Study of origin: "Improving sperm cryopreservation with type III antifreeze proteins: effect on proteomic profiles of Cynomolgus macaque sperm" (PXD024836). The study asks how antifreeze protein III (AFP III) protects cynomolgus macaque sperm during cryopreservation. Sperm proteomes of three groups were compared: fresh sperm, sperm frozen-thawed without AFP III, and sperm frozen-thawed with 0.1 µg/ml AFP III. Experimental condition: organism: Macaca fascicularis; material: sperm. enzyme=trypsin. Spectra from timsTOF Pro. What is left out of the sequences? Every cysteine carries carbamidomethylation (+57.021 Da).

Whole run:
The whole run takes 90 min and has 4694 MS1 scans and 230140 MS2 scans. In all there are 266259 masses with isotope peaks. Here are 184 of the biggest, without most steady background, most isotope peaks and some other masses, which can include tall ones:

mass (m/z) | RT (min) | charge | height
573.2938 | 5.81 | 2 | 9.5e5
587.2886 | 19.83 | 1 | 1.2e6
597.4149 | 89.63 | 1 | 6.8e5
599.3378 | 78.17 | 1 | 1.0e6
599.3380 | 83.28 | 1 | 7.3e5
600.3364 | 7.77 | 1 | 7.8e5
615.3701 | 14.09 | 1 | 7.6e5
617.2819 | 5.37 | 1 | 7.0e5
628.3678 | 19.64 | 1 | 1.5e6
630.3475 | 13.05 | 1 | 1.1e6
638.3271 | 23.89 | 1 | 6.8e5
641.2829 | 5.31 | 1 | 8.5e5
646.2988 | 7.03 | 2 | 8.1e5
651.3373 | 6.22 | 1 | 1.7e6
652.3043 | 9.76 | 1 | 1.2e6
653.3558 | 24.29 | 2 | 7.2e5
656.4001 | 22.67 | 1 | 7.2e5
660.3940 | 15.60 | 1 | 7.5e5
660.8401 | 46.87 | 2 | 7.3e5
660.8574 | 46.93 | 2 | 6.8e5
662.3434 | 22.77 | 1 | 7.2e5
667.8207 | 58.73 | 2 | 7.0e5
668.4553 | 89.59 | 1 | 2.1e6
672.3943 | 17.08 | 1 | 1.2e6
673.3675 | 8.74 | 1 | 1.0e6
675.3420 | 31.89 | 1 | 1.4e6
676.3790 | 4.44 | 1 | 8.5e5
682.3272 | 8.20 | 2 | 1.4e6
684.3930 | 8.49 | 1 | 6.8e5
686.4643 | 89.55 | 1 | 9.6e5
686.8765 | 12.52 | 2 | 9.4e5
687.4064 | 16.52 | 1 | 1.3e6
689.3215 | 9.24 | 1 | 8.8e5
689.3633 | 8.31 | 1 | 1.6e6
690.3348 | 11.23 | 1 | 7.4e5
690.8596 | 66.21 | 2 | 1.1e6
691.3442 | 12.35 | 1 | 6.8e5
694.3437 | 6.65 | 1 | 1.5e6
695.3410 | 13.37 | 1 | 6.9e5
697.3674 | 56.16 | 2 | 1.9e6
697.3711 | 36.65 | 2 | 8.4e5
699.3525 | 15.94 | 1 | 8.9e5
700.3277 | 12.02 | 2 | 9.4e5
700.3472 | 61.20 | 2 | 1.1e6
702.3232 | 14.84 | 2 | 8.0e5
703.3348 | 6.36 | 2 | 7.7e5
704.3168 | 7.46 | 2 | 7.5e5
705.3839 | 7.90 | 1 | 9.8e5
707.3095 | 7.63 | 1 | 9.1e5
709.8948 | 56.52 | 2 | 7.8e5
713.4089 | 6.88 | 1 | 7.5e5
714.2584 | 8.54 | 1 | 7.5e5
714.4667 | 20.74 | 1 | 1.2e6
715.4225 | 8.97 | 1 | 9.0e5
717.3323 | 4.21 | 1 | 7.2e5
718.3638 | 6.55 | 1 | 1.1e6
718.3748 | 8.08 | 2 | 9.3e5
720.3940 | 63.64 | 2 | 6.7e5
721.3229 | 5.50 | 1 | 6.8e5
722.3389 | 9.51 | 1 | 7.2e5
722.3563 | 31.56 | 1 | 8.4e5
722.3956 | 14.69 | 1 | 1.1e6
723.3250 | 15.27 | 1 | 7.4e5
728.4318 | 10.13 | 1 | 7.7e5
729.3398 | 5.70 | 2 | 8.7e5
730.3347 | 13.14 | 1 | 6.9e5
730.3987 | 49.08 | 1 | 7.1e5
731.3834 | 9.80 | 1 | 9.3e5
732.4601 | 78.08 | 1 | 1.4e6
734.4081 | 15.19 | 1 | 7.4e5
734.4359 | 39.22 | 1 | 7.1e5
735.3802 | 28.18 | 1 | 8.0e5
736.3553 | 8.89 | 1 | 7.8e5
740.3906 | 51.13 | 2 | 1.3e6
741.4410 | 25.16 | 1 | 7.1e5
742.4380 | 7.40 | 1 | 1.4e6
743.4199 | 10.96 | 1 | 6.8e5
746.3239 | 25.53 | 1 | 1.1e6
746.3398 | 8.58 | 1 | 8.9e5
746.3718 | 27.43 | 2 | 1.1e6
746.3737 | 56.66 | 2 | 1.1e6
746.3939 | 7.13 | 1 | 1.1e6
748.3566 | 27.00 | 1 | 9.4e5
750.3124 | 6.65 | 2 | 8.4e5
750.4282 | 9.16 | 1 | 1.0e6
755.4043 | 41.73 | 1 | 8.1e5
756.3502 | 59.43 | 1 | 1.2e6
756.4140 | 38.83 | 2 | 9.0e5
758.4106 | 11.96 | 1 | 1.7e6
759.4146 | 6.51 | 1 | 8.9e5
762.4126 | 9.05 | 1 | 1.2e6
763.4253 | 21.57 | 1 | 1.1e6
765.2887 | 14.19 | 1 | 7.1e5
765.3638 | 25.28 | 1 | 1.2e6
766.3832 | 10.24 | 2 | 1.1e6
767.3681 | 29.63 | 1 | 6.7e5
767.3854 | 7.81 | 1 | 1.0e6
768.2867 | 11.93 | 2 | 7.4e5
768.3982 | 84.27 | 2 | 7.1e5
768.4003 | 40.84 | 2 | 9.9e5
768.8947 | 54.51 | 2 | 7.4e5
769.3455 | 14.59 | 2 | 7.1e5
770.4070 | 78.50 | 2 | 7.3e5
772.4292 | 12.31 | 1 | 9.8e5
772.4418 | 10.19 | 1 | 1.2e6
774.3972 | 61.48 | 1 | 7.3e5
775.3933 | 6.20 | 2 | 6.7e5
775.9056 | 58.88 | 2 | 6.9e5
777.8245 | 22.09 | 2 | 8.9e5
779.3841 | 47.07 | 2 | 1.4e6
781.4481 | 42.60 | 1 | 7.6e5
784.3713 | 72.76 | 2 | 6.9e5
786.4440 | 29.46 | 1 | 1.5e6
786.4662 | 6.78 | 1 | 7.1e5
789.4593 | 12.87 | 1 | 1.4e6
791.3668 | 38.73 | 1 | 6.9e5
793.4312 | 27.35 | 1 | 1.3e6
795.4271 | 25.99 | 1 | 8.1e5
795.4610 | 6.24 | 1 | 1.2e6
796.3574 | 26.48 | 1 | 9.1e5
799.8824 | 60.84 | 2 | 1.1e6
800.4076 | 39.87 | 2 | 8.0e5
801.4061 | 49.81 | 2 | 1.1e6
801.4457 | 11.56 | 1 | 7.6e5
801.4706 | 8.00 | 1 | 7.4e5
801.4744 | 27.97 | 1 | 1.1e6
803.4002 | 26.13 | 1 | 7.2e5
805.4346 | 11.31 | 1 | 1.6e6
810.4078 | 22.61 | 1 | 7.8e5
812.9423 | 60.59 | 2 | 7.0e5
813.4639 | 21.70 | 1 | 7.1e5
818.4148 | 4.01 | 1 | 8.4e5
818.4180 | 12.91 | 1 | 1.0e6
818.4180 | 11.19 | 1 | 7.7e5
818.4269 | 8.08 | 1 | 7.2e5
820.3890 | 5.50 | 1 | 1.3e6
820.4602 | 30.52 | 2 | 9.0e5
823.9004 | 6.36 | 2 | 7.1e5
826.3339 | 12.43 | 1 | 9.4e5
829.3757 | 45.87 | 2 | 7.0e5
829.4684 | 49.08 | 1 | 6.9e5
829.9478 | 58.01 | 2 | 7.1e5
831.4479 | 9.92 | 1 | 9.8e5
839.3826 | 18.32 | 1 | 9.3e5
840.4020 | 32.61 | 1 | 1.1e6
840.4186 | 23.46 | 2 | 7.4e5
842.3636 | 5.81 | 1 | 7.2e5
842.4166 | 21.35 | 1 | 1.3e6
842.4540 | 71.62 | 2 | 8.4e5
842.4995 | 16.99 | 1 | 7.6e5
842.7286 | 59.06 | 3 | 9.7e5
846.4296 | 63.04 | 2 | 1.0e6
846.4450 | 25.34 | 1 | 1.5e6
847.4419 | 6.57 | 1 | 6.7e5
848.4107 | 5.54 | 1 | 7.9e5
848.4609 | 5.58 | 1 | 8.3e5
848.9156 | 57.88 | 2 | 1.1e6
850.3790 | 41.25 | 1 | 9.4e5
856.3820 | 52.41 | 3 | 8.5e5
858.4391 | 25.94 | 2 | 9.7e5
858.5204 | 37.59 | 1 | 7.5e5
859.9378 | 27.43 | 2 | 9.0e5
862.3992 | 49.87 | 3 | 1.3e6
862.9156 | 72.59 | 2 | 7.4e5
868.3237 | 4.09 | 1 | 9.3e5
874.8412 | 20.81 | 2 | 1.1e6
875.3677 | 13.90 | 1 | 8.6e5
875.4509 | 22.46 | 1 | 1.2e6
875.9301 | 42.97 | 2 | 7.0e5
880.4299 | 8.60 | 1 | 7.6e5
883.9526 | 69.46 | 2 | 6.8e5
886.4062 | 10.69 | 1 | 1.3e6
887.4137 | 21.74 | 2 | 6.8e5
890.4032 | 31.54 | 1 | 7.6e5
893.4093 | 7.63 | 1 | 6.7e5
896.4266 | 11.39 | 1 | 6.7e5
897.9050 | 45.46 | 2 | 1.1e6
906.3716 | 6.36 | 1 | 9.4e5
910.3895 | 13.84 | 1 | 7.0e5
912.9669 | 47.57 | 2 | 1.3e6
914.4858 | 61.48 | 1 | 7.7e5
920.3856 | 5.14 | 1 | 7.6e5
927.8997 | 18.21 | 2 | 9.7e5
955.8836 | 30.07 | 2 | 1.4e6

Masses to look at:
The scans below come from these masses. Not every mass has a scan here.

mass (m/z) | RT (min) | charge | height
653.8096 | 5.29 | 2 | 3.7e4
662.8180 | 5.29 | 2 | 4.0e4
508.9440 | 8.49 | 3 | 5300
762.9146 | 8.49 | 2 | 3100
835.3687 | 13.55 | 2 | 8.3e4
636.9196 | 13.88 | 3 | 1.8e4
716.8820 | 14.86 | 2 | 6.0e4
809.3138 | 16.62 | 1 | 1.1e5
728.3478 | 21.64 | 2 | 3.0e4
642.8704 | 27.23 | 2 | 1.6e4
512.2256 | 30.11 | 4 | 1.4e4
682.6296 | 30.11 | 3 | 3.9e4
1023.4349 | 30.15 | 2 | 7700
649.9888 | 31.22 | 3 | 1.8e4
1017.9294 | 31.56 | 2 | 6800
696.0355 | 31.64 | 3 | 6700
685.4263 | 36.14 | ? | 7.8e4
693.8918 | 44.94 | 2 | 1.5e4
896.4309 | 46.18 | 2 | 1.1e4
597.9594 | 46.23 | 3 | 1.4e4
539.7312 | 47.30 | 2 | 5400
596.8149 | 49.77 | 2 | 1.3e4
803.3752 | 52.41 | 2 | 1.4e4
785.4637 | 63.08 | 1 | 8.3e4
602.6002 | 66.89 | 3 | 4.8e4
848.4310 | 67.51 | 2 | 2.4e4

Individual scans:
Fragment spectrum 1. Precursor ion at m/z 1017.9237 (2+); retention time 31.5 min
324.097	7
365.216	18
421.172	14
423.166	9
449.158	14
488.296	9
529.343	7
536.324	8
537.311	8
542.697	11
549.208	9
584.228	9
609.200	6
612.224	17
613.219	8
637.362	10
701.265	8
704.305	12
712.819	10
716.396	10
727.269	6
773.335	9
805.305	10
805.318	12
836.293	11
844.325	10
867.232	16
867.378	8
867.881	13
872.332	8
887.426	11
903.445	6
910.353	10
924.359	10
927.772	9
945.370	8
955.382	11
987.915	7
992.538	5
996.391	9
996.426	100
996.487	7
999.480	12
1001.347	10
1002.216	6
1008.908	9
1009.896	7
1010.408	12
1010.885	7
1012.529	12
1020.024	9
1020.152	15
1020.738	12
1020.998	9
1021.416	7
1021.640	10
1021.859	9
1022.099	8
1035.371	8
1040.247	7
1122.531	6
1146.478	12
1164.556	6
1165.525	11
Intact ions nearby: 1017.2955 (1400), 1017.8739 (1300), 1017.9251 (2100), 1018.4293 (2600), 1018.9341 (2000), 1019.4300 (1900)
Identified fragments: y3 = 365.216 | y4 = 536.324 | y5 = 637.362 | y7 = 903.445 | y9 = 1164.556 | y13++ = 867.378 | b4 = 449.158 | b5 = 612.224 | a4 = 421.172 | a5 = 584.228 | p-H2O++ = 1008.908 | y13++ iso1 = 867.881
Leading candidate: GEDFYCVTCHETK[+43.0058]FAK
Confidence: 40%

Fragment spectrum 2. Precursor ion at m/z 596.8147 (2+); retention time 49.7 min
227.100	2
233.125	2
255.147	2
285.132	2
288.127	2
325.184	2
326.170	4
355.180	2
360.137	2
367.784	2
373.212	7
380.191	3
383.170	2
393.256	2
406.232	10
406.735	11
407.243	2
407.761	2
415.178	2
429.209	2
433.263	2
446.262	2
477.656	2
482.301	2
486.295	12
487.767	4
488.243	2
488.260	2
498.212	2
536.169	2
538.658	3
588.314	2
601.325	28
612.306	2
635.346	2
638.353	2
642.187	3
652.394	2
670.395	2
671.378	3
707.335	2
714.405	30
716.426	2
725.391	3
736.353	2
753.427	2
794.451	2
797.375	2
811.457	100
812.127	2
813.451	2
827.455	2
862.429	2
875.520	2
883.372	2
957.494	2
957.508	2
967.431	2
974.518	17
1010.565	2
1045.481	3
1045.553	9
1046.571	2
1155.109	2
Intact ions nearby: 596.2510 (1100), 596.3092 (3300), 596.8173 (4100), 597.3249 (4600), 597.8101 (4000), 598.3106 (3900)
Identified fragments: y3 = 373.212 | y4 = 486.295 | y5 = 601.325 | y6 = 714.405 | y7 = 811.457 | y7++ = 406.232 | y8 = 974.518 | y8++ = 487.767 | y9 = 1045.553 | b6 = 707.335 | y8-NH3 = 957.494
Leading candidate: FAYPLDLTPR
Confidence: 99%

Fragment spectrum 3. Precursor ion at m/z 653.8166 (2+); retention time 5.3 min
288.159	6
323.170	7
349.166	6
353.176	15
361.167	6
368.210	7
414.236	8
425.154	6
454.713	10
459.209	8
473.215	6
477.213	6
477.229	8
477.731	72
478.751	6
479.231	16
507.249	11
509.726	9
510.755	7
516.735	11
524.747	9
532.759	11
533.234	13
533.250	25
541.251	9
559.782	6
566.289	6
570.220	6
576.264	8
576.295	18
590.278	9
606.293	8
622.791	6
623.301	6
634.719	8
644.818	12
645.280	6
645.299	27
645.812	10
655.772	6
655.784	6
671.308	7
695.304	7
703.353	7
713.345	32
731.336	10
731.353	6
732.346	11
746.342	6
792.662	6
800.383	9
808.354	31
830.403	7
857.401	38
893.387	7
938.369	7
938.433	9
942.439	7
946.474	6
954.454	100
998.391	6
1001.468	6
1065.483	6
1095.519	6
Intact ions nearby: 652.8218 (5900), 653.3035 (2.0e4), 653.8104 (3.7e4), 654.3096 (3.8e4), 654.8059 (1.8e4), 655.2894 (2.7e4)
Identified fragments: y3 = 349.166 | y4 = 477.229 | y5 = 576.295 | y6 = 713.345 | y7 = 800.383 | y8 = 857.401 | y9 = 954.454 | y9++ = 477.731 | b3 = 353.176 | b5 = 507.249 | b7 = 731.353 | b8 = 830.403 | y4-H2O = 459.209 | y10-NH3 = 1065.483 | y10-H2O++ = 532.759 | y10-NH3++ = 533.250 | b6-H2O = 576.264 | p-H2O++ = 644.818 | p-NH3++ = 645.299 | internal PGSHVQ = 606.293
Leading candidate: [-18.0106]-ELQPGSHVQSDK
Confidence: 70%

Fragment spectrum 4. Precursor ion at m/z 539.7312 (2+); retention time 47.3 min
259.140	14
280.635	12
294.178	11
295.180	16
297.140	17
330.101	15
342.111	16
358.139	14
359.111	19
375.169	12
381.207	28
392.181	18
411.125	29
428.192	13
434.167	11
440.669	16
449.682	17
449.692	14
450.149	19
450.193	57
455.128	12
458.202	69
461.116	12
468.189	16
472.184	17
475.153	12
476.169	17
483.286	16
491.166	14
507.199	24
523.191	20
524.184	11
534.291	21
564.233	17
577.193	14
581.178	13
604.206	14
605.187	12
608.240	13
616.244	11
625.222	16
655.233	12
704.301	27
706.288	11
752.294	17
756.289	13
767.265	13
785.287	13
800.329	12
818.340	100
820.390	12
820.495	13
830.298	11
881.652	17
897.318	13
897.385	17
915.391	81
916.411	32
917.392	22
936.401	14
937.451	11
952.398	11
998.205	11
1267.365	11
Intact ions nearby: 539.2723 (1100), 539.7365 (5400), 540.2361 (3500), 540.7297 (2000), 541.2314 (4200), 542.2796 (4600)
Identified fragments: y2 = 294.178 | y3 = 381.207 | y5 = 704.301 | y6 = 818.340 | y7 = 915.391 | y7++ = 458.202 | b3 = 375.169 | b6 = 785.287 | y6-H2O = 800.329 | y7-H2O = 897.385 | y7-NH3++ = 449.692 | b3-NH3 = 358.139 | b6-H2O = 767.265
Leading candidate: YPNYCSFK
Confidence: 95%

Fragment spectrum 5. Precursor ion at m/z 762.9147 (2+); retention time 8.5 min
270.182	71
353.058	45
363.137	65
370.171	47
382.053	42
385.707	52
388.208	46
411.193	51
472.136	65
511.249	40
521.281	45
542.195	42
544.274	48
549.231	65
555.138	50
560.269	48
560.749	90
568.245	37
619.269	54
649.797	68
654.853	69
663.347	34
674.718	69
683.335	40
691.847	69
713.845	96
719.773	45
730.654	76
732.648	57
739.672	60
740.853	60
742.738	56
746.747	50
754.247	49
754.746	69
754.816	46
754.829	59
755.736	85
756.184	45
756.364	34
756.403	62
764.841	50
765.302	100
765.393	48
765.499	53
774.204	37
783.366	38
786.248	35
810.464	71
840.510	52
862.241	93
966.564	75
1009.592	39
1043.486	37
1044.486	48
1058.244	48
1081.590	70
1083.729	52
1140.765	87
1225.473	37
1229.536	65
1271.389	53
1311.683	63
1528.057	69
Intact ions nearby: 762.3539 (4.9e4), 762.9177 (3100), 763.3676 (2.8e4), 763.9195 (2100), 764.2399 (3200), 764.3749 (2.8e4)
Identified fragments: b8 = 966.564 | b9 = 1081.590
Leading candidate: KREPITLQDPEAK
Confidence: 60%

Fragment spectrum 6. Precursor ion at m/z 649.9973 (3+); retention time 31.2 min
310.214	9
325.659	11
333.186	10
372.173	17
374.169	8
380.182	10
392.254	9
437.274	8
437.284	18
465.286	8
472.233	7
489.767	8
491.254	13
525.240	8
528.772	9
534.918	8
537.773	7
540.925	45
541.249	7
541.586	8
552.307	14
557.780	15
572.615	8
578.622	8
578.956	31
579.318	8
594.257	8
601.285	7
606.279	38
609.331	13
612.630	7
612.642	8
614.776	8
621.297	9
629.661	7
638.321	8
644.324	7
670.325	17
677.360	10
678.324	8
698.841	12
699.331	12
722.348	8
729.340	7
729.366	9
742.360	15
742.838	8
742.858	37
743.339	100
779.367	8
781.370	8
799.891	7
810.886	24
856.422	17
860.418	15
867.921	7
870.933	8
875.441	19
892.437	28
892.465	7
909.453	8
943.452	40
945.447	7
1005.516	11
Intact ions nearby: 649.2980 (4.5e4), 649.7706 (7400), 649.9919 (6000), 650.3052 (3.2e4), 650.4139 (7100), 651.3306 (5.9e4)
Identified fragments: y2 = 333.186 | y4 = 491.254 | y5 = 606.279 | y6 = 743.339 | y6++ = 372.173 | y7 = 856.422 | y8 = 943.452 | y8++ = 472.233 | y9++ = 528.772 | y12++ = 670.325 | y13++ = 698.841 | y14++ = 742.360 | y15++ = 810.886 | y15+++ = 540.925 | y16+++ = 578.622 | b4 = 465.286 | b5 = 552.307 | b6 = 609.331 | b10 = 1005.516 | b14++ = 729.366 | y17-NH3++ = 909.453 | b3-H2O = 310.214 | b11-H2O++ = 537.773 | b17-H2O++ = 892.437 | a4 = 437.284 | p-NH3+++ = 644.324
Leading candidate: LTIHSGPEGLSIHDGTWK
Confidence: 99%

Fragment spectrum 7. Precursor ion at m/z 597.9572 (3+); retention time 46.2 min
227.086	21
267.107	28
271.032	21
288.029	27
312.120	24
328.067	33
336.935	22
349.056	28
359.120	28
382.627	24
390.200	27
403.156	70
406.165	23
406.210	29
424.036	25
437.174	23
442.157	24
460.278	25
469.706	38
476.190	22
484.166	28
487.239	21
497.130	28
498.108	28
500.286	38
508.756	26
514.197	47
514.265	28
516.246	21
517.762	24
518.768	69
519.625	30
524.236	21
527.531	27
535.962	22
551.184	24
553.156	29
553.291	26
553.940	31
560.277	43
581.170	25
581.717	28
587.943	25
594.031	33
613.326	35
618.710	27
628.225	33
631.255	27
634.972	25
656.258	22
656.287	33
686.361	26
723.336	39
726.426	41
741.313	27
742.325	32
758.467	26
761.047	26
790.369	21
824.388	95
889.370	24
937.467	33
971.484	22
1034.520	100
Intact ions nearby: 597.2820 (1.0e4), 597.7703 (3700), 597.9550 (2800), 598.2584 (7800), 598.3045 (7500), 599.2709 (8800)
Identified fragments: y4 = 560.277 | y5 = 723.336 | y6 = 824.388 | y7 = 937.467 | y8 = 1034.520 | y8++ = 517.762 | y8-H2O++ = 508.756 | y11-H2O++ = 686.361 | b5-NH3 = 628.225 | b6-NH3 = 741.313 | internal CELL = 516.246
Leading candidate: NQCELLPLTYHFEK
Confidence: 90%

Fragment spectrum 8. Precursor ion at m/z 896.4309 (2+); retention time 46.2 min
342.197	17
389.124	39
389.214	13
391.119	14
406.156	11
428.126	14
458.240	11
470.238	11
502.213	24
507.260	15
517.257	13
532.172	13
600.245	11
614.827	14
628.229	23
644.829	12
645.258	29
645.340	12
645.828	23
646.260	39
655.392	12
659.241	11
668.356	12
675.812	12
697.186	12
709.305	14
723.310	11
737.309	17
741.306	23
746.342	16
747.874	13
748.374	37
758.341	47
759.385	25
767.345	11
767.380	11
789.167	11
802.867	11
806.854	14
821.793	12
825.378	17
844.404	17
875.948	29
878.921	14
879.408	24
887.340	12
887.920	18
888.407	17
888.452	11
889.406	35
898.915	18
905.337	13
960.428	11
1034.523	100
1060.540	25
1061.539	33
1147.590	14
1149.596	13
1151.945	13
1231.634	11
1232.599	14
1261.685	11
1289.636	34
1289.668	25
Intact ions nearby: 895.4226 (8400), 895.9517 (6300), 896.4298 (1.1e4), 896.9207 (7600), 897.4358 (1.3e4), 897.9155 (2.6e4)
Identified fragments: y8 = 1034.523 | y9 = 1147.590 | b4 = 532.172 | b5 = 645.258 | b6 = 758.341 | b10 = 1232.599 | b5-NH3 = 628.229 | b6-NH3 = 741.306 | p-NH3++ = 887.920
Leading candidate: NQCELLPLTYHFEK
Confidence: 90%

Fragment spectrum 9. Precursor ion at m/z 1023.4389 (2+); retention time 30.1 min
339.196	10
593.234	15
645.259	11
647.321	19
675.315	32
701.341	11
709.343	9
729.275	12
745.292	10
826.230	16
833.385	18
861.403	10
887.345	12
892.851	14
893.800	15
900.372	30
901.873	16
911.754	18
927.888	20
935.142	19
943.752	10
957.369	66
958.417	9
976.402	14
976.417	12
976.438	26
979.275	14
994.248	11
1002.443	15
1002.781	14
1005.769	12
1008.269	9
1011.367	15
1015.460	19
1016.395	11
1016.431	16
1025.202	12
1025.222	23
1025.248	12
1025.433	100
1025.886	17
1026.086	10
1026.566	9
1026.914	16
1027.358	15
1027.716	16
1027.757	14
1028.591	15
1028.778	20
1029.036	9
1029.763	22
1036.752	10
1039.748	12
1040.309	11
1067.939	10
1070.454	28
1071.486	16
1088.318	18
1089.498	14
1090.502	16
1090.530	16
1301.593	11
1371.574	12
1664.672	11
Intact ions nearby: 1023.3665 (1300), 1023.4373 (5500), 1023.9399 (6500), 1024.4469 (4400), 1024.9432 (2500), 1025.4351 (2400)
Identified fragments: y6 = 745.292 | y8 = 957.369 | y9 = 1070.454 | y10++ = 593.234 | y11 = 1371.574 | y14++ = 900.372 | b5 = 675.315 | b6 = 861.403 | b7 = 976.438 | b8 = 1089.498 | b10 = 1301.593 | b7-H2O = 958.417 | b8-H2O = 1071.486 | b15-NH3++ = 927.888 | a5 = 647.321 | b8 iso1 = 1090.502
Leading candidate: VFHQYWDIPDGTDCHR
Confidence: 90%

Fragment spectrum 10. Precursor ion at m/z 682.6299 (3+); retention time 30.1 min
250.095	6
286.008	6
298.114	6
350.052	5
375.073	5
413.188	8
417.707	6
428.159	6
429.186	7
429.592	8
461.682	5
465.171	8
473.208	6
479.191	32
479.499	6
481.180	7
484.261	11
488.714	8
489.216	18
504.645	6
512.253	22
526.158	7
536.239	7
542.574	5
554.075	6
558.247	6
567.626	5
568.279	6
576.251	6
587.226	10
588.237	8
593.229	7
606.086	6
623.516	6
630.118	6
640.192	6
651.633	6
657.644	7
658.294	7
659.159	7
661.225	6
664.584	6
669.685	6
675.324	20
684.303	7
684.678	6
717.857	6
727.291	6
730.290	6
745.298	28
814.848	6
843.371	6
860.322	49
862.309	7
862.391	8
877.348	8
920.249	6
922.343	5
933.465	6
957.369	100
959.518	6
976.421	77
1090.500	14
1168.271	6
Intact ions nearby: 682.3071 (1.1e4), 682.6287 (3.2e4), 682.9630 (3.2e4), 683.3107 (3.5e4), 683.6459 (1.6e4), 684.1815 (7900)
Same neutral mass as scan 9, at another charge and at about the same time. Recurring here: scan 9's b5, b7, y6 and y8.
Identified fragments: y4 = 587.226 | y6 = 745.298 | y7 = 860.322 | y8 = 957.369 | y8++ = 479.191 | b4 = 512.253 | b5 = 675.324 | b7 = 976.421 | b7++ = 488.714 | y6-H2O = 727.291 | b5-NH3 = 658.294 | a4 = 484.261 | internal FHQ = 413.188 | internal HQY = 429.186 | internal YWD = 465.171 | internal FHQY = 576.251 | internal QYWD = 593.229
Leading candidate: VFHQYWDIPDGTDCHR
Confidence: 90%

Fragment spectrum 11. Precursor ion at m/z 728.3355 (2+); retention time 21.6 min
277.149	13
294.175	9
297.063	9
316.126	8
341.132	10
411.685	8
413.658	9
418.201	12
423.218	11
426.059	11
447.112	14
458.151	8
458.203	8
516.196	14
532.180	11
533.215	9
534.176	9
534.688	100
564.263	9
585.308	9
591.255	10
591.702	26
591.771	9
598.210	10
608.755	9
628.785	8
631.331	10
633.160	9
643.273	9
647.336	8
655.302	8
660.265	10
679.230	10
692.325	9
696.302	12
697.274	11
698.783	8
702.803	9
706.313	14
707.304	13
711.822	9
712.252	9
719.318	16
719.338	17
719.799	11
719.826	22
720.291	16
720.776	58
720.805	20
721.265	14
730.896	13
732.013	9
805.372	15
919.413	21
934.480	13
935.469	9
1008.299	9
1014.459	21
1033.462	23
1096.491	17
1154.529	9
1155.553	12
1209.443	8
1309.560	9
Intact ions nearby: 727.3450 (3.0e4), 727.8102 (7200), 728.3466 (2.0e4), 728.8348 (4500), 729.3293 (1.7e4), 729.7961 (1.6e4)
Identified fragments: y3 = 423.218 | b6 = 706.313 | b7 = 805.372 | b8 = 919.413 | b9 = 1033.462 | b11 = 1309.560 | p-H2O++ = 719.338 | p-NH3++ = 719.826
Leading candidate: RDFESAVNNFEK
Confidence: 70%

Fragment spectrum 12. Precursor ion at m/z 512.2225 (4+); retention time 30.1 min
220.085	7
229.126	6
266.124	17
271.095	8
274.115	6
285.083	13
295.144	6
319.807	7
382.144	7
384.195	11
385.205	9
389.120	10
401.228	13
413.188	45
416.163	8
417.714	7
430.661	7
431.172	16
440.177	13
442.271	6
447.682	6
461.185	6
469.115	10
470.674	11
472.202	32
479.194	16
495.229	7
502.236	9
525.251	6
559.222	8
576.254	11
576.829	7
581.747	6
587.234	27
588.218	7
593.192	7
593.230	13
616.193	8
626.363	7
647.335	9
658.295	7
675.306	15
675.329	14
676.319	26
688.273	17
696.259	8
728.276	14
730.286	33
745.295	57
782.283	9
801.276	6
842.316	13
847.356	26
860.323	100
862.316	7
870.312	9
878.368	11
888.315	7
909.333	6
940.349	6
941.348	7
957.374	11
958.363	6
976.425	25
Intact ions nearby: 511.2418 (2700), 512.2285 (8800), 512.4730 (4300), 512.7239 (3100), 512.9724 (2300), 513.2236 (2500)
The same neutral mass as scan 9, in a different charge state and at about the same time. Recurring here: that scan's b5, b7, y6 and y8.
Identified fragments: y3 = 472.202 | y4 = 587.234 | y5 = 688.273 | y6 = 745.295 | y7 = 860.323 | y7++ = 430.661 | y8 = 957.374 | y8++ = 479.194 | b3 = 384.195 | b5 = 675.329 | b7 = 976.425 | y2-NH3 = 295.144 | y6-NH3 = 728.276 | y7-H2O = 842.316 | y8-NH3 = 940.349 | y8-NH3++ = 470.674 | b4-NH3 = 495.229 | b5-NH3 = 658.295 | internal HQ = 266.124 | internal FHQ = 413.188 | internal FHQY = 576.254 | internal QYWD = 593.230 | y8-NH3 iso1 = 941.348
Leading candidate: VFHQYWDIPDGTDCHR
Confidence: 99%

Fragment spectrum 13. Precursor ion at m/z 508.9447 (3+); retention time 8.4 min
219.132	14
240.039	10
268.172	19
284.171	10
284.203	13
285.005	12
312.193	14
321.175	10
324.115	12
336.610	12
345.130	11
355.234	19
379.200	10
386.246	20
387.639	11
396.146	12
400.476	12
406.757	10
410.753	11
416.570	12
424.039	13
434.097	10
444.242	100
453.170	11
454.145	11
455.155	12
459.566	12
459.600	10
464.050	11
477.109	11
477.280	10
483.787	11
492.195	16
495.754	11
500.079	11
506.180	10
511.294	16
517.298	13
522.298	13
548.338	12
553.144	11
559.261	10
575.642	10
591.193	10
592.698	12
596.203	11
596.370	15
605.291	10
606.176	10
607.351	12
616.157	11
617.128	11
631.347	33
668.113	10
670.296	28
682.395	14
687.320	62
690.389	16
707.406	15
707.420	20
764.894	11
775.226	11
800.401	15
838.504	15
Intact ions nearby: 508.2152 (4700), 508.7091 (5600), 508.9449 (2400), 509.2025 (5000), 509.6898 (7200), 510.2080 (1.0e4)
Identified fragments: y4 = 444.242 | y5 = 559.261 | y6 = 687.320 | y7 = 800.401 | b4 = 511.294 | b7 = 838.504 | b8++ = 483.787 | y6-NH3 = 670.296 | b2-NH3 = 268.172 | b5-NH3 = 607.351 | b6-H2O = 707.420 | b7-H2O++ = 410.753 | a3 = 386.246
Leading candidate: KREPITLQDPEAK
Confidence: 90%

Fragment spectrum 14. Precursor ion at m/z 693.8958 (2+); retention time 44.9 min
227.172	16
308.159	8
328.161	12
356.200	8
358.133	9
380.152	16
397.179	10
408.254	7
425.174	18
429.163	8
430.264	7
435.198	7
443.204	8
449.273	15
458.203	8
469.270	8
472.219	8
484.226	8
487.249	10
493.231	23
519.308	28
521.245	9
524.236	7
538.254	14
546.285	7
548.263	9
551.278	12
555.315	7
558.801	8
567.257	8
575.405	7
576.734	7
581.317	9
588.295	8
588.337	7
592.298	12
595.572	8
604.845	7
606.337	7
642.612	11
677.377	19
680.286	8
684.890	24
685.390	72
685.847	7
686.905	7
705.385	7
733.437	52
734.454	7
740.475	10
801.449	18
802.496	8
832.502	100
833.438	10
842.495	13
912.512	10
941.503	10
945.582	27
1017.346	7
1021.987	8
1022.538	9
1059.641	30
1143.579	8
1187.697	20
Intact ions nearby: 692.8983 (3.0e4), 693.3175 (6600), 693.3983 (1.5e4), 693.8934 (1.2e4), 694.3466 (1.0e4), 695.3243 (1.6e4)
Identified fragments: y5 = 519.308 | y7 = 733.437 | y8 = 832.502 | y9 = 945.582 | y10 = 1059.641 | y11 = 1187.697 | b3 = 328.161 | y4-H2O = 430.264 | y8-NH3++ = 408.254 | b4-NH3 = 425.174 | b5-NH3 = 538.254 | b10-H2O = 1022.538 | p-H2O++ = 684.890 | p-NH3++ = 685.390
Leading candidate: QAQNIVTLATSIK
Confidence: 99%

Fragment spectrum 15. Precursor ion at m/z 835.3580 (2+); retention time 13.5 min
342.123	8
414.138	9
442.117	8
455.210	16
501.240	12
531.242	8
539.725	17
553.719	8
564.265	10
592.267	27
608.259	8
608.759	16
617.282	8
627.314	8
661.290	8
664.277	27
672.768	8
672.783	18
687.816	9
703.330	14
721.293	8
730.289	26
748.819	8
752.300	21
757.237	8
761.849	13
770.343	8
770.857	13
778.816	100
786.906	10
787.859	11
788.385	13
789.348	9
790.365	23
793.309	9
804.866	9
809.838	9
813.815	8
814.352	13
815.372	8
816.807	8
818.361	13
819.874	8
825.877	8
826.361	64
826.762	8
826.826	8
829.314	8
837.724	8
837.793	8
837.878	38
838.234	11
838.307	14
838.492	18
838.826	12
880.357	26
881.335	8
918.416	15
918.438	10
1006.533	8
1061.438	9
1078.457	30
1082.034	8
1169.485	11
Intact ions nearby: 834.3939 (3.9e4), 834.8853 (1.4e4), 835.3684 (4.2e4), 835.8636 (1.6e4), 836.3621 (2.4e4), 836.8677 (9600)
Identified fragments: y3 = 501.240 | y5 = 703.330 | y6 = 790.365 | y7 = 918.438 | y8 = 1078.457 | y8++ = 539.725 | y9++ = 608.259 | y10++ = 672.783 | y11++ = 730.289 | y12++ = 778.816 | b4 = 455.210 | b5 = 592.267 | b6 = 752.300 | b7 = 880.357 | b10 = 1169.485 | y8-NH3 = 1061.438 | y10-NH3++ = 664.277 | y11-H2O++ = 721.293 | p-H2O++ = 826.361
Leading candidate: LPDEHCQSTTYYR
Confidence: 99%

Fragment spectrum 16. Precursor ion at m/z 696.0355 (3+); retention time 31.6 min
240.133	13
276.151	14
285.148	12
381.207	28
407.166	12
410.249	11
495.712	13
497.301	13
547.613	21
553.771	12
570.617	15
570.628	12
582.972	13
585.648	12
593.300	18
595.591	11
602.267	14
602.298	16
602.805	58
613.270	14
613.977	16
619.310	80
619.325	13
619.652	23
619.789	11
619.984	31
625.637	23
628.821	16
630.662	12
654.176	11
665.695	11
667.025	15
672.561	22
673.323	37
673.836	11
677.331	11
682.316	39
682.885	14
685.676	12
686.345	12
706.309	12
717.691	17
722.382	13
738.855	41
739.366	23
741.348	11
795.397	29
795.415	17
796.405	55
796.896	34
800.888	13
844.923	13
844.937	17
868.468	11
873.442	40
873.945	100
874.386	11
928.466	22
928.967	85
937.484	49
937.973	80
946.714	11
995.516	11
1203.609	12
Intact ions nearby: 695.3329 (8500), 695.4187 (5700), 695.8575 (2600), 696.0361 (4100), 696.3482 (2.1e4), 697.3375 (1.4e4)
Identified fragments: y2 = 276.151 | y7 = 868.468 | y9++ = 553.771 | y10 = 1203.609 | y10++ = 602.298 | y11++ = 682.316 | y12++ = 738.855 | y13++ = 795.415 | y14++ = 844.937 | y15++ = 873.442 | y16++ = 937.484 | b5 = 497.301 | y10-H2O++ = 593.300 | y11-H2O++ = 673.323 | y16-H2O++ = 928.466 | y16-NH3++ = 928.967 | b4-NH3 = 381.207
Leading candidate: VIQGVLLCPHTHLQDVEK
Confidence: 99%

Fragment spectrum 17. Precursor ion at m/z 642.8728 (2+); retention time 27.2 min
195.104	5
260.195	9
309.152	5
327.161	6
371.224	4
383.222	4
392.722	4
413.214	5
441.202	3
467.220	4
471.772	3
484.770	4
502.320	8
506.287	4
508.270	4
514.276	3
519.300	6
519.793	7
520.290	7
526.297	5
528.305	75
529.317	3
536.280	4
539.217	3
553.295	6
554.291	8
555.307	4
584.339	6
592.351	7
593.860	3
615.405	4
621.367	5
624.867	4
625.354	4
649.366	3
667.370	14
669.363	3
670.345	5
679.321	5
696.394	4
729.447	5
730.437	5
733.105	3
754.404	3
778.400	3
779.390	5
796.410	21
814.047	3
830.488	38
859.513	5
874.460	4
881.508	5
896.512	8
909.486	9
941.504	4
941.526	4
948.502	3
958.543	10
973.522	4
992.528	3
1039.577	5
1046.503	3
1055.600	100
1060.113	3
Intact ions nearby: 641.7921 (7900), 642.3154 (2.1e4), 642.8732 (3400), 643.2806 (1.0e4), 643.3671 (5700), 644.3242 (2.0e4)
Identified fragments: y2 = 260.195 | y4 = 502.320 | y5 = 615.405 | y6 = 729.447 | y7 = 830.488 | y8 = 958.543 | y9 = 1055.600 | y9++ = 528.305 | y10++ = 592.351 | b6 = 670.345 | b8 = 896.512 | y3-H2O = 371.224 | y8-NH3 = 941.526 | y9-H2O++ = 519.300 | y9-NH3++ = 519.793 | b6-NH3++ = 327.161 | internal PQTNL = 554.291 | internal PQTNLL = 667.370 | y9-NH3++ iso1 = 520.290
Leading candidate: TKPQTNLLELK
Confidence: 99%

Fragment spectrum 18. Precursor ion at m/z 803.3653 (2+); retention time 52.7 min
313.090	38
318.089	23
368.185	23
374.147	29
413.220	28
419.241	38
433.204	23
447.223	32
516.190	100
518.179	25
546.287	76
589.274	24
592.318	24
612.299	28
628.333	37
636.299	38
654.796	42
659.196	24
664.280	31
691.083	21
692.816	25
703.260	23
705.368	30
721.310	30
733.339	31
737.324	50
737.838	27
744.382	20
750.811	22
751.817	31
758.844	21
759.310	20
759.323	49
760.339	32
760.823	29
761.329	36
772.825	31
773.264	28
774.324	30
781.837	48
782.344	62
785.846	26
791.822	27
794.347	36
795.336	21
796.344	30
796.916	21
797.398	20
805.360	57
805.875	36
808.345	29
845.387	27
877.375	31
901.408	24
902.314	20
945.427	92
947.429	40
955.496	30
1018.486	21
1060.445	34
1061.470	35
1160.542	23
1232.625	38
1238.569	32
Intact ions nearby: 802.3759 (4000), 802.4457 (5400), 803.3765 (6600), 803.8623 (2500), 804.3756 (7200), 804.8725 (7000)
Identified fragments: -
Leading candidate: no reliable match

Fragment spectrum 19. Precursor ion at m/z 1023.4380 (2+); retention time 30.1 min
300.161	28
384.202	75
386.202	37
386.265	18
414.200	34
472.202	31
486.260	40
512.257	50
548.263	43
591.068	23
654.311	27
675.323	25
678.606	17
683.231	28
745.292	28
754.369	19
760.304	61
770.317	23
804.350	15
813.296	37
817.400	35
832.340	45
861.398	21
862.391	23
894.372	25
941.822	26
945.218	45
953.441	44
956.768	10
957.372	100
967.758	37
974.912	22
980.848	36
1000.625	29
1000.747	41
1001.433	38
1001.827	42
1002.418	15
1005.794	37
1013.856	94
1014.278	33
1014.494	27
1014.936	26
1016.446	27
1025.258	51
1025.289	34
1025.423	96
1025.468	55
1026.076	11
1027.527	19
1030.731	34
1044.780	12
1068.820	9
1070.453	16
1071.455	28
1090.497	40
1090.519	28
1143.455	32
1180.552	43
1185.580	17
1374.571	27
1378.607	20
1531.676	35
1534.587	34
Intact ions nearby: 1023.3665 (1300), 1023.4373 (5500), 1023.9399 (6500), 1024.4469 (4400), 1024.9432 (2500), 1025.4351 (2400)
The same neutral mass as scan 12, in a different charge state and at about the same time. Shared peaks include scan 12's b3, b5, y3, y6 and y8.
Identified fragments: y3 = 472.202 | y6 = 745.292 | y8 = 957.372 | y9 = 1070.453 | b3 = 384.202 | b4 = 512.257 | b5 = 675.323 | b6 = 861.398 | p-NH3++ = 1014.936
Leading candidate: VFHQYWDIPDGTDCHR
Confidence: 99%

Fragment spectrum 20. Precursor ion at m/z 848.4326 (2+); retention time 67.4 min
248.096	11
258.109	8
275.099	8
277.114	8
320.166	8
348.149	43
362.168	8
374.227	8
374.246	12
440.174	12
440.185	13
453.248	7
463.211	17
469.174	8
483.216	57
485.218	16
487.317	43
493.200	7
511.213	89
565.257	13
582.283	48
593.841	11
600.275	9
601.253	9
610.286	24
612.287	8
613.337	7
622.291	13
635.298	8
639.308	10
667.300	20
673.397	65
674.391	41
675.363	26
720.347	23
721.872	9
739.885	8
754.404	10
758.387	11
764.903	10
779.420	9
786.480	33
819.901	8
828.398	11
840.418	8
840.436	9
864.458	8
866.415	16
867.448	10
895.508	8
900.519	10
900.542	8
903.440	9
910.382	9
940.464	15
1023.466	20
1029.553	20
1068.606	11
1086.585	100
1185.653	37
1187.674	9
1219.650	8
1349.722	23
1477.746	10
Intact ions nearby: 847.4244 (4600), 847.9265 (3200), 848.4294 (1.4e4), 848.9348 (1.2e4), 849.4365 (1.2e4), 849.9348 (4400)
Identified fragments: y5 = 487.317 | y6 = 673.397 | y7 = 786.480 | y8 = 900.519 | y9 = 1029.553 | y10 = 1086.585 | y11 = 1185.653 | y13 = 1477.746 | b3 = 348.149 | b4 = 511.213 | b5 = 610.286 | b6 = 667.300 | b8 = 910.382 | b9 = 1023.466 | b4-H2O = 493.200 | a4 = 483.216 | a5 = 582.283 | a6 = 639.308 | internal FE = 277.114 | internal FEY = 440.174
Leading candidate: AFEYVGENIWLGGIK
Confidence: 99%

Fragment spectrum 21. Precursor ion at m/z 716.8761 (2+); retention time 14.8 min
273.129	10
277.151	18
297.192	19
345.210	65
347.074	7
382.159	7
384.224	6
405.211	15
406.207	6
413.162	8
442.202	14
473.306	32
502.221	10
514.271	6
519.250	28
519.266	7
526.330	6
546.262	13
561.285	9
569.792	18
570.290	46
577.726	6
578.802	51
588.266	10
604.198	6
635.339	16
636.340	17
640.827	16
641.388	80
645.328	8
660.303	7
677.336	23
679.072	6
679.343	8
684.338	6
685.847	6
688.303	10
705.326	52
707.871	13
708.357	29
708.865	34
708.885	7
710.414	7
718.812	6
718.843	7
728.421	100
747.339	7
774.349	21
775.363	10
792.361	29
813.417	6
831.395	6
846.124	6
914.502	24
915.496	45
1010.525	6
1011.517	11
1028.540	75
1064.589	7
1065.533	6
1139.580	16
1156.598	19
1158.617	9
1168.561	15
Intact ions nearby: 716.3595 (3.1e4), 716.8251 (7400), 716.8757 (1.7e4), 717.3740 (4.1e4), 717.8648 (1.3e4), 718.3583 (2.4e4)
Identified fragments: y3 = 345.210 | y4 = 473.306 | y6 = 641.388 | y7 = 728.421 | y8 = 914.502 | y9 = 1028.540 | y10 = 1156.598 | y10++ = 578.802 | y11++ = 635.339 | b2 = 277.151 | b3 = 405.211 | b4 = 519.250 | b5 = 705.326 | b6 = 792.361 | y5-H2O = 526.330 | y7-H2O = 710.414 | y9-H2O = 1010.525 | y9-NH3 = 1011.517 | y10-NH3 = 1139.580 | y10-H2O++ = 569.792 | y10-NH3++ = 570.290 | b4-NH3 = 502.221 | b5-NH3 = 688.303 | b6-H2O = 774.349 | b10-NH3 = 1168.561 | a5 = 677.336 | p-H2O++ = 707.871 | p-NH3++ = 708.357 | internal WSPA = 442.202 | p-NH3++ iso1 = 708.865
Leading candidate: YLQNWSPAKPTK
Confidence: 99%

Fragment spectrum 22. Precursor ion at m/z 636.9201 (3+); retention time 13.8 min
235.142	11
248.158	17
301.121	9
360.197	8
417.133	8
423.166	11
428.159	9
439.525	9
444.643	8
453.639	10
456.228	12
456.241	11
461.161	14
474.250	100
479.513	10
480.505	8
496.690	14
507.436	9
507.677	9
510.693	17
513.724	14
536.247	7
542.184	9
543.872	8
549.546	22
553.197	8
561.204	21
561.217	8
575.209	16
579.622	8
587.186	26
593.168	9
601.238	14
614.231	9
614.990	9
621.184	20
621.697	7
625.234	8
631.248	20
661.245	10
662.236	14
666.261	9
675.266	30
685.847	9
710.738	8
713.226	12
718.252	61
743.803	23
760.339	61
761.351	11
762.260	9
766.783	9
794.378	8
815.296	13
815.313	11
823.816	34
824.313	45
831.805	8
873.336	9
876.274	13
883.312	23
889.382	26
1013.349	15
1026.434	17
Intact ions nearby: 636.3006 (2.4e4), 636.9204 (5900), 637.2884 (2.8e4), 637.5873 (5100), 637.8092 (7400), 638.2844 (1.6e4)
Identified fragments: y2 = 248.158 | y4 = 474.250 | y7 = 760.339 | y8 = 889.382 | y9 = 1026.434 | y9++ = 513.724 | y11++ = 675.266 | y12++ = 743.803 | y13++ = 823.816 | y13+++ = 549.546 | y14++ = 873.336 | b3 = 423.166 | b6 = 883.312 | b7++ = 510.693 | b8++ = 575.209 | b11++ = 718.252 | b12++ = 766.783 | y4-H2O = 456.241 | y11-H2O++ = 666.261 | y13-NH3++ = 815.296 | a2 = 235.142 | p-NH3+++ = 631.248 | internal CHYC = 621.184 | y13++ iso1 = 824.313
Leading candidate: YVCHYCHEGNDPETK
Confidence: 99%

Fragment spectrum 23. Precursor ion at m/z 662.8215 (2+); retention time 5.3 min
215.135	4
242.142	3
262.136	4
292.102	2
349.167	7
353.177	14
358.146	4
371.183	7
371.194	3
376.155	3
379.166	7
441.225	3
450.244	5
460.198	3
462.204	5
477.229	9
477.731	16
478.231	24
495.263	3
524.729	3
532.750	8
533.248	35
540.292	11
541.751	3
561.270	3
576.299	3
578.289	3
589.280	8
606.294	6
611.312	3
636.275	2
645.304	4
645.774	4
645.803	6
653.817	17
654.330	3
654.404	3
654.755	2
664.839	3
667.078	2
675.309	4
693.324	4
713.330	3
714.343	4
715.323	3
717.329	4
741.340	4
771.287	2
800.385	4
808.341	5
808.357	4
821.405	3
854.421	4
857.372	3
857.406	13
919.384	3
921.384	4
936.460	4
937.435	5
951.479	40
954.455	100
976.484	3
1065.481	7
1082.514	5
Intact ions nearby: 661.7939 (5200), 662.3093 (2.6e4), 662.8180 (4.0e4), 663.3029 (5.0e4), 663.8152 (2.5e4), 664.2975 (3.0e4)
Identified fragments: y2 = 262.136 | y3 = 349.167 | y4 = 477.229 | y5 = 576.299 | y7 = 800.385 | y8 = 857.406 | y9 = 954.455 | y9++ = 477.731 | y10 = 1082.514 | y10++ = 541.751 | b3 = 371.194 | b9 = 976.484 | y4-NH3 = 460.198 | y9-H2O = 936.460 | y9-NH3 = 937.435 | y10-NH3 = 1065.481 | y10-H2O++ = 532.750 | y10-NH3++ = 533.248 | b3-H2O = 353.177 | a2 = 215.135 | p-H2O++ = 653.817 | internal PGSHVQ = 606.294
Leading candidate: ELQPGSHVQSDK
Confidence: 99%

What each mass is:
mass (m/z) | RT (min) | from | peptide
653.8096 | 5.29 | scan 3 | [-18.0106]-ELQPGSHVQSDK (uncertain)
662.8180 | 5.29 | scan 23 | ELQPGSHVQSDK
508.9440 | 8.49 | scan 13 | KREPITLQDPEAK
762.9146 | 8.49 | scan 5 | KREPITLQDPEAK (uncertain)
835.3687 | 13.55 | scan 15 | LPDEHCQSTTYYR
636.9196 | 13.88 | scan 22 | YVCHYCHEGNDPETK
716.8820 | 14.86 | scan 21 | YLQNWSPAKPTK
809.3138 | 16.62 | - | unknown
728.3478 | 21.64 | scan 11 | RDFESAVNNFEK (uncertain)
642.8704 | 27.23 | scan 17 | TKPQTNLLELK
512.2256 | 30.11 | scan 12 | VFHQYWDIPDGTDCHR
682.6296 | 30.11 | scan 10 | VFHQYWDIPDGTDCHR
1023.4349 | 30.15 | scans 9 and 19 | VFHQYWDIPDGTDCHR
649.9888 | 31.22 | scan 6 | LTIHSGPEGLSIHDGTWK
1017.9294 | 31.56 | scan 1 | GEDFYCVTCHETK[+43.0058]FAK (only a guess)
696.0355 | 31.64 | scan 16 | VIQGVLLCPHTHLQDVEK
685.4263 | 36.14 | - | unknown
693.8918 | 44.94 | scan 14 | QAQNIVTLATSIK
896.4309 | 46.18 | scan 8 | NQCELLPLTYHFEK
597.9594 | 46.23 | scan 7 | NQCELLPLTYHFEK
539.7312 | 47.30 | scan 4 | YPNYCSFK
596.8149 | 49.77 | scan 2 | FAYPLDLTPR
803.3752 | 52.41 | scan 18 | unknown
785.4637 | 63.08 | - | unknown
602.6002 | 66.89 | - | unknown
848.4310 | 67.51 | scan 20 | AFEYVGENIWLGGIK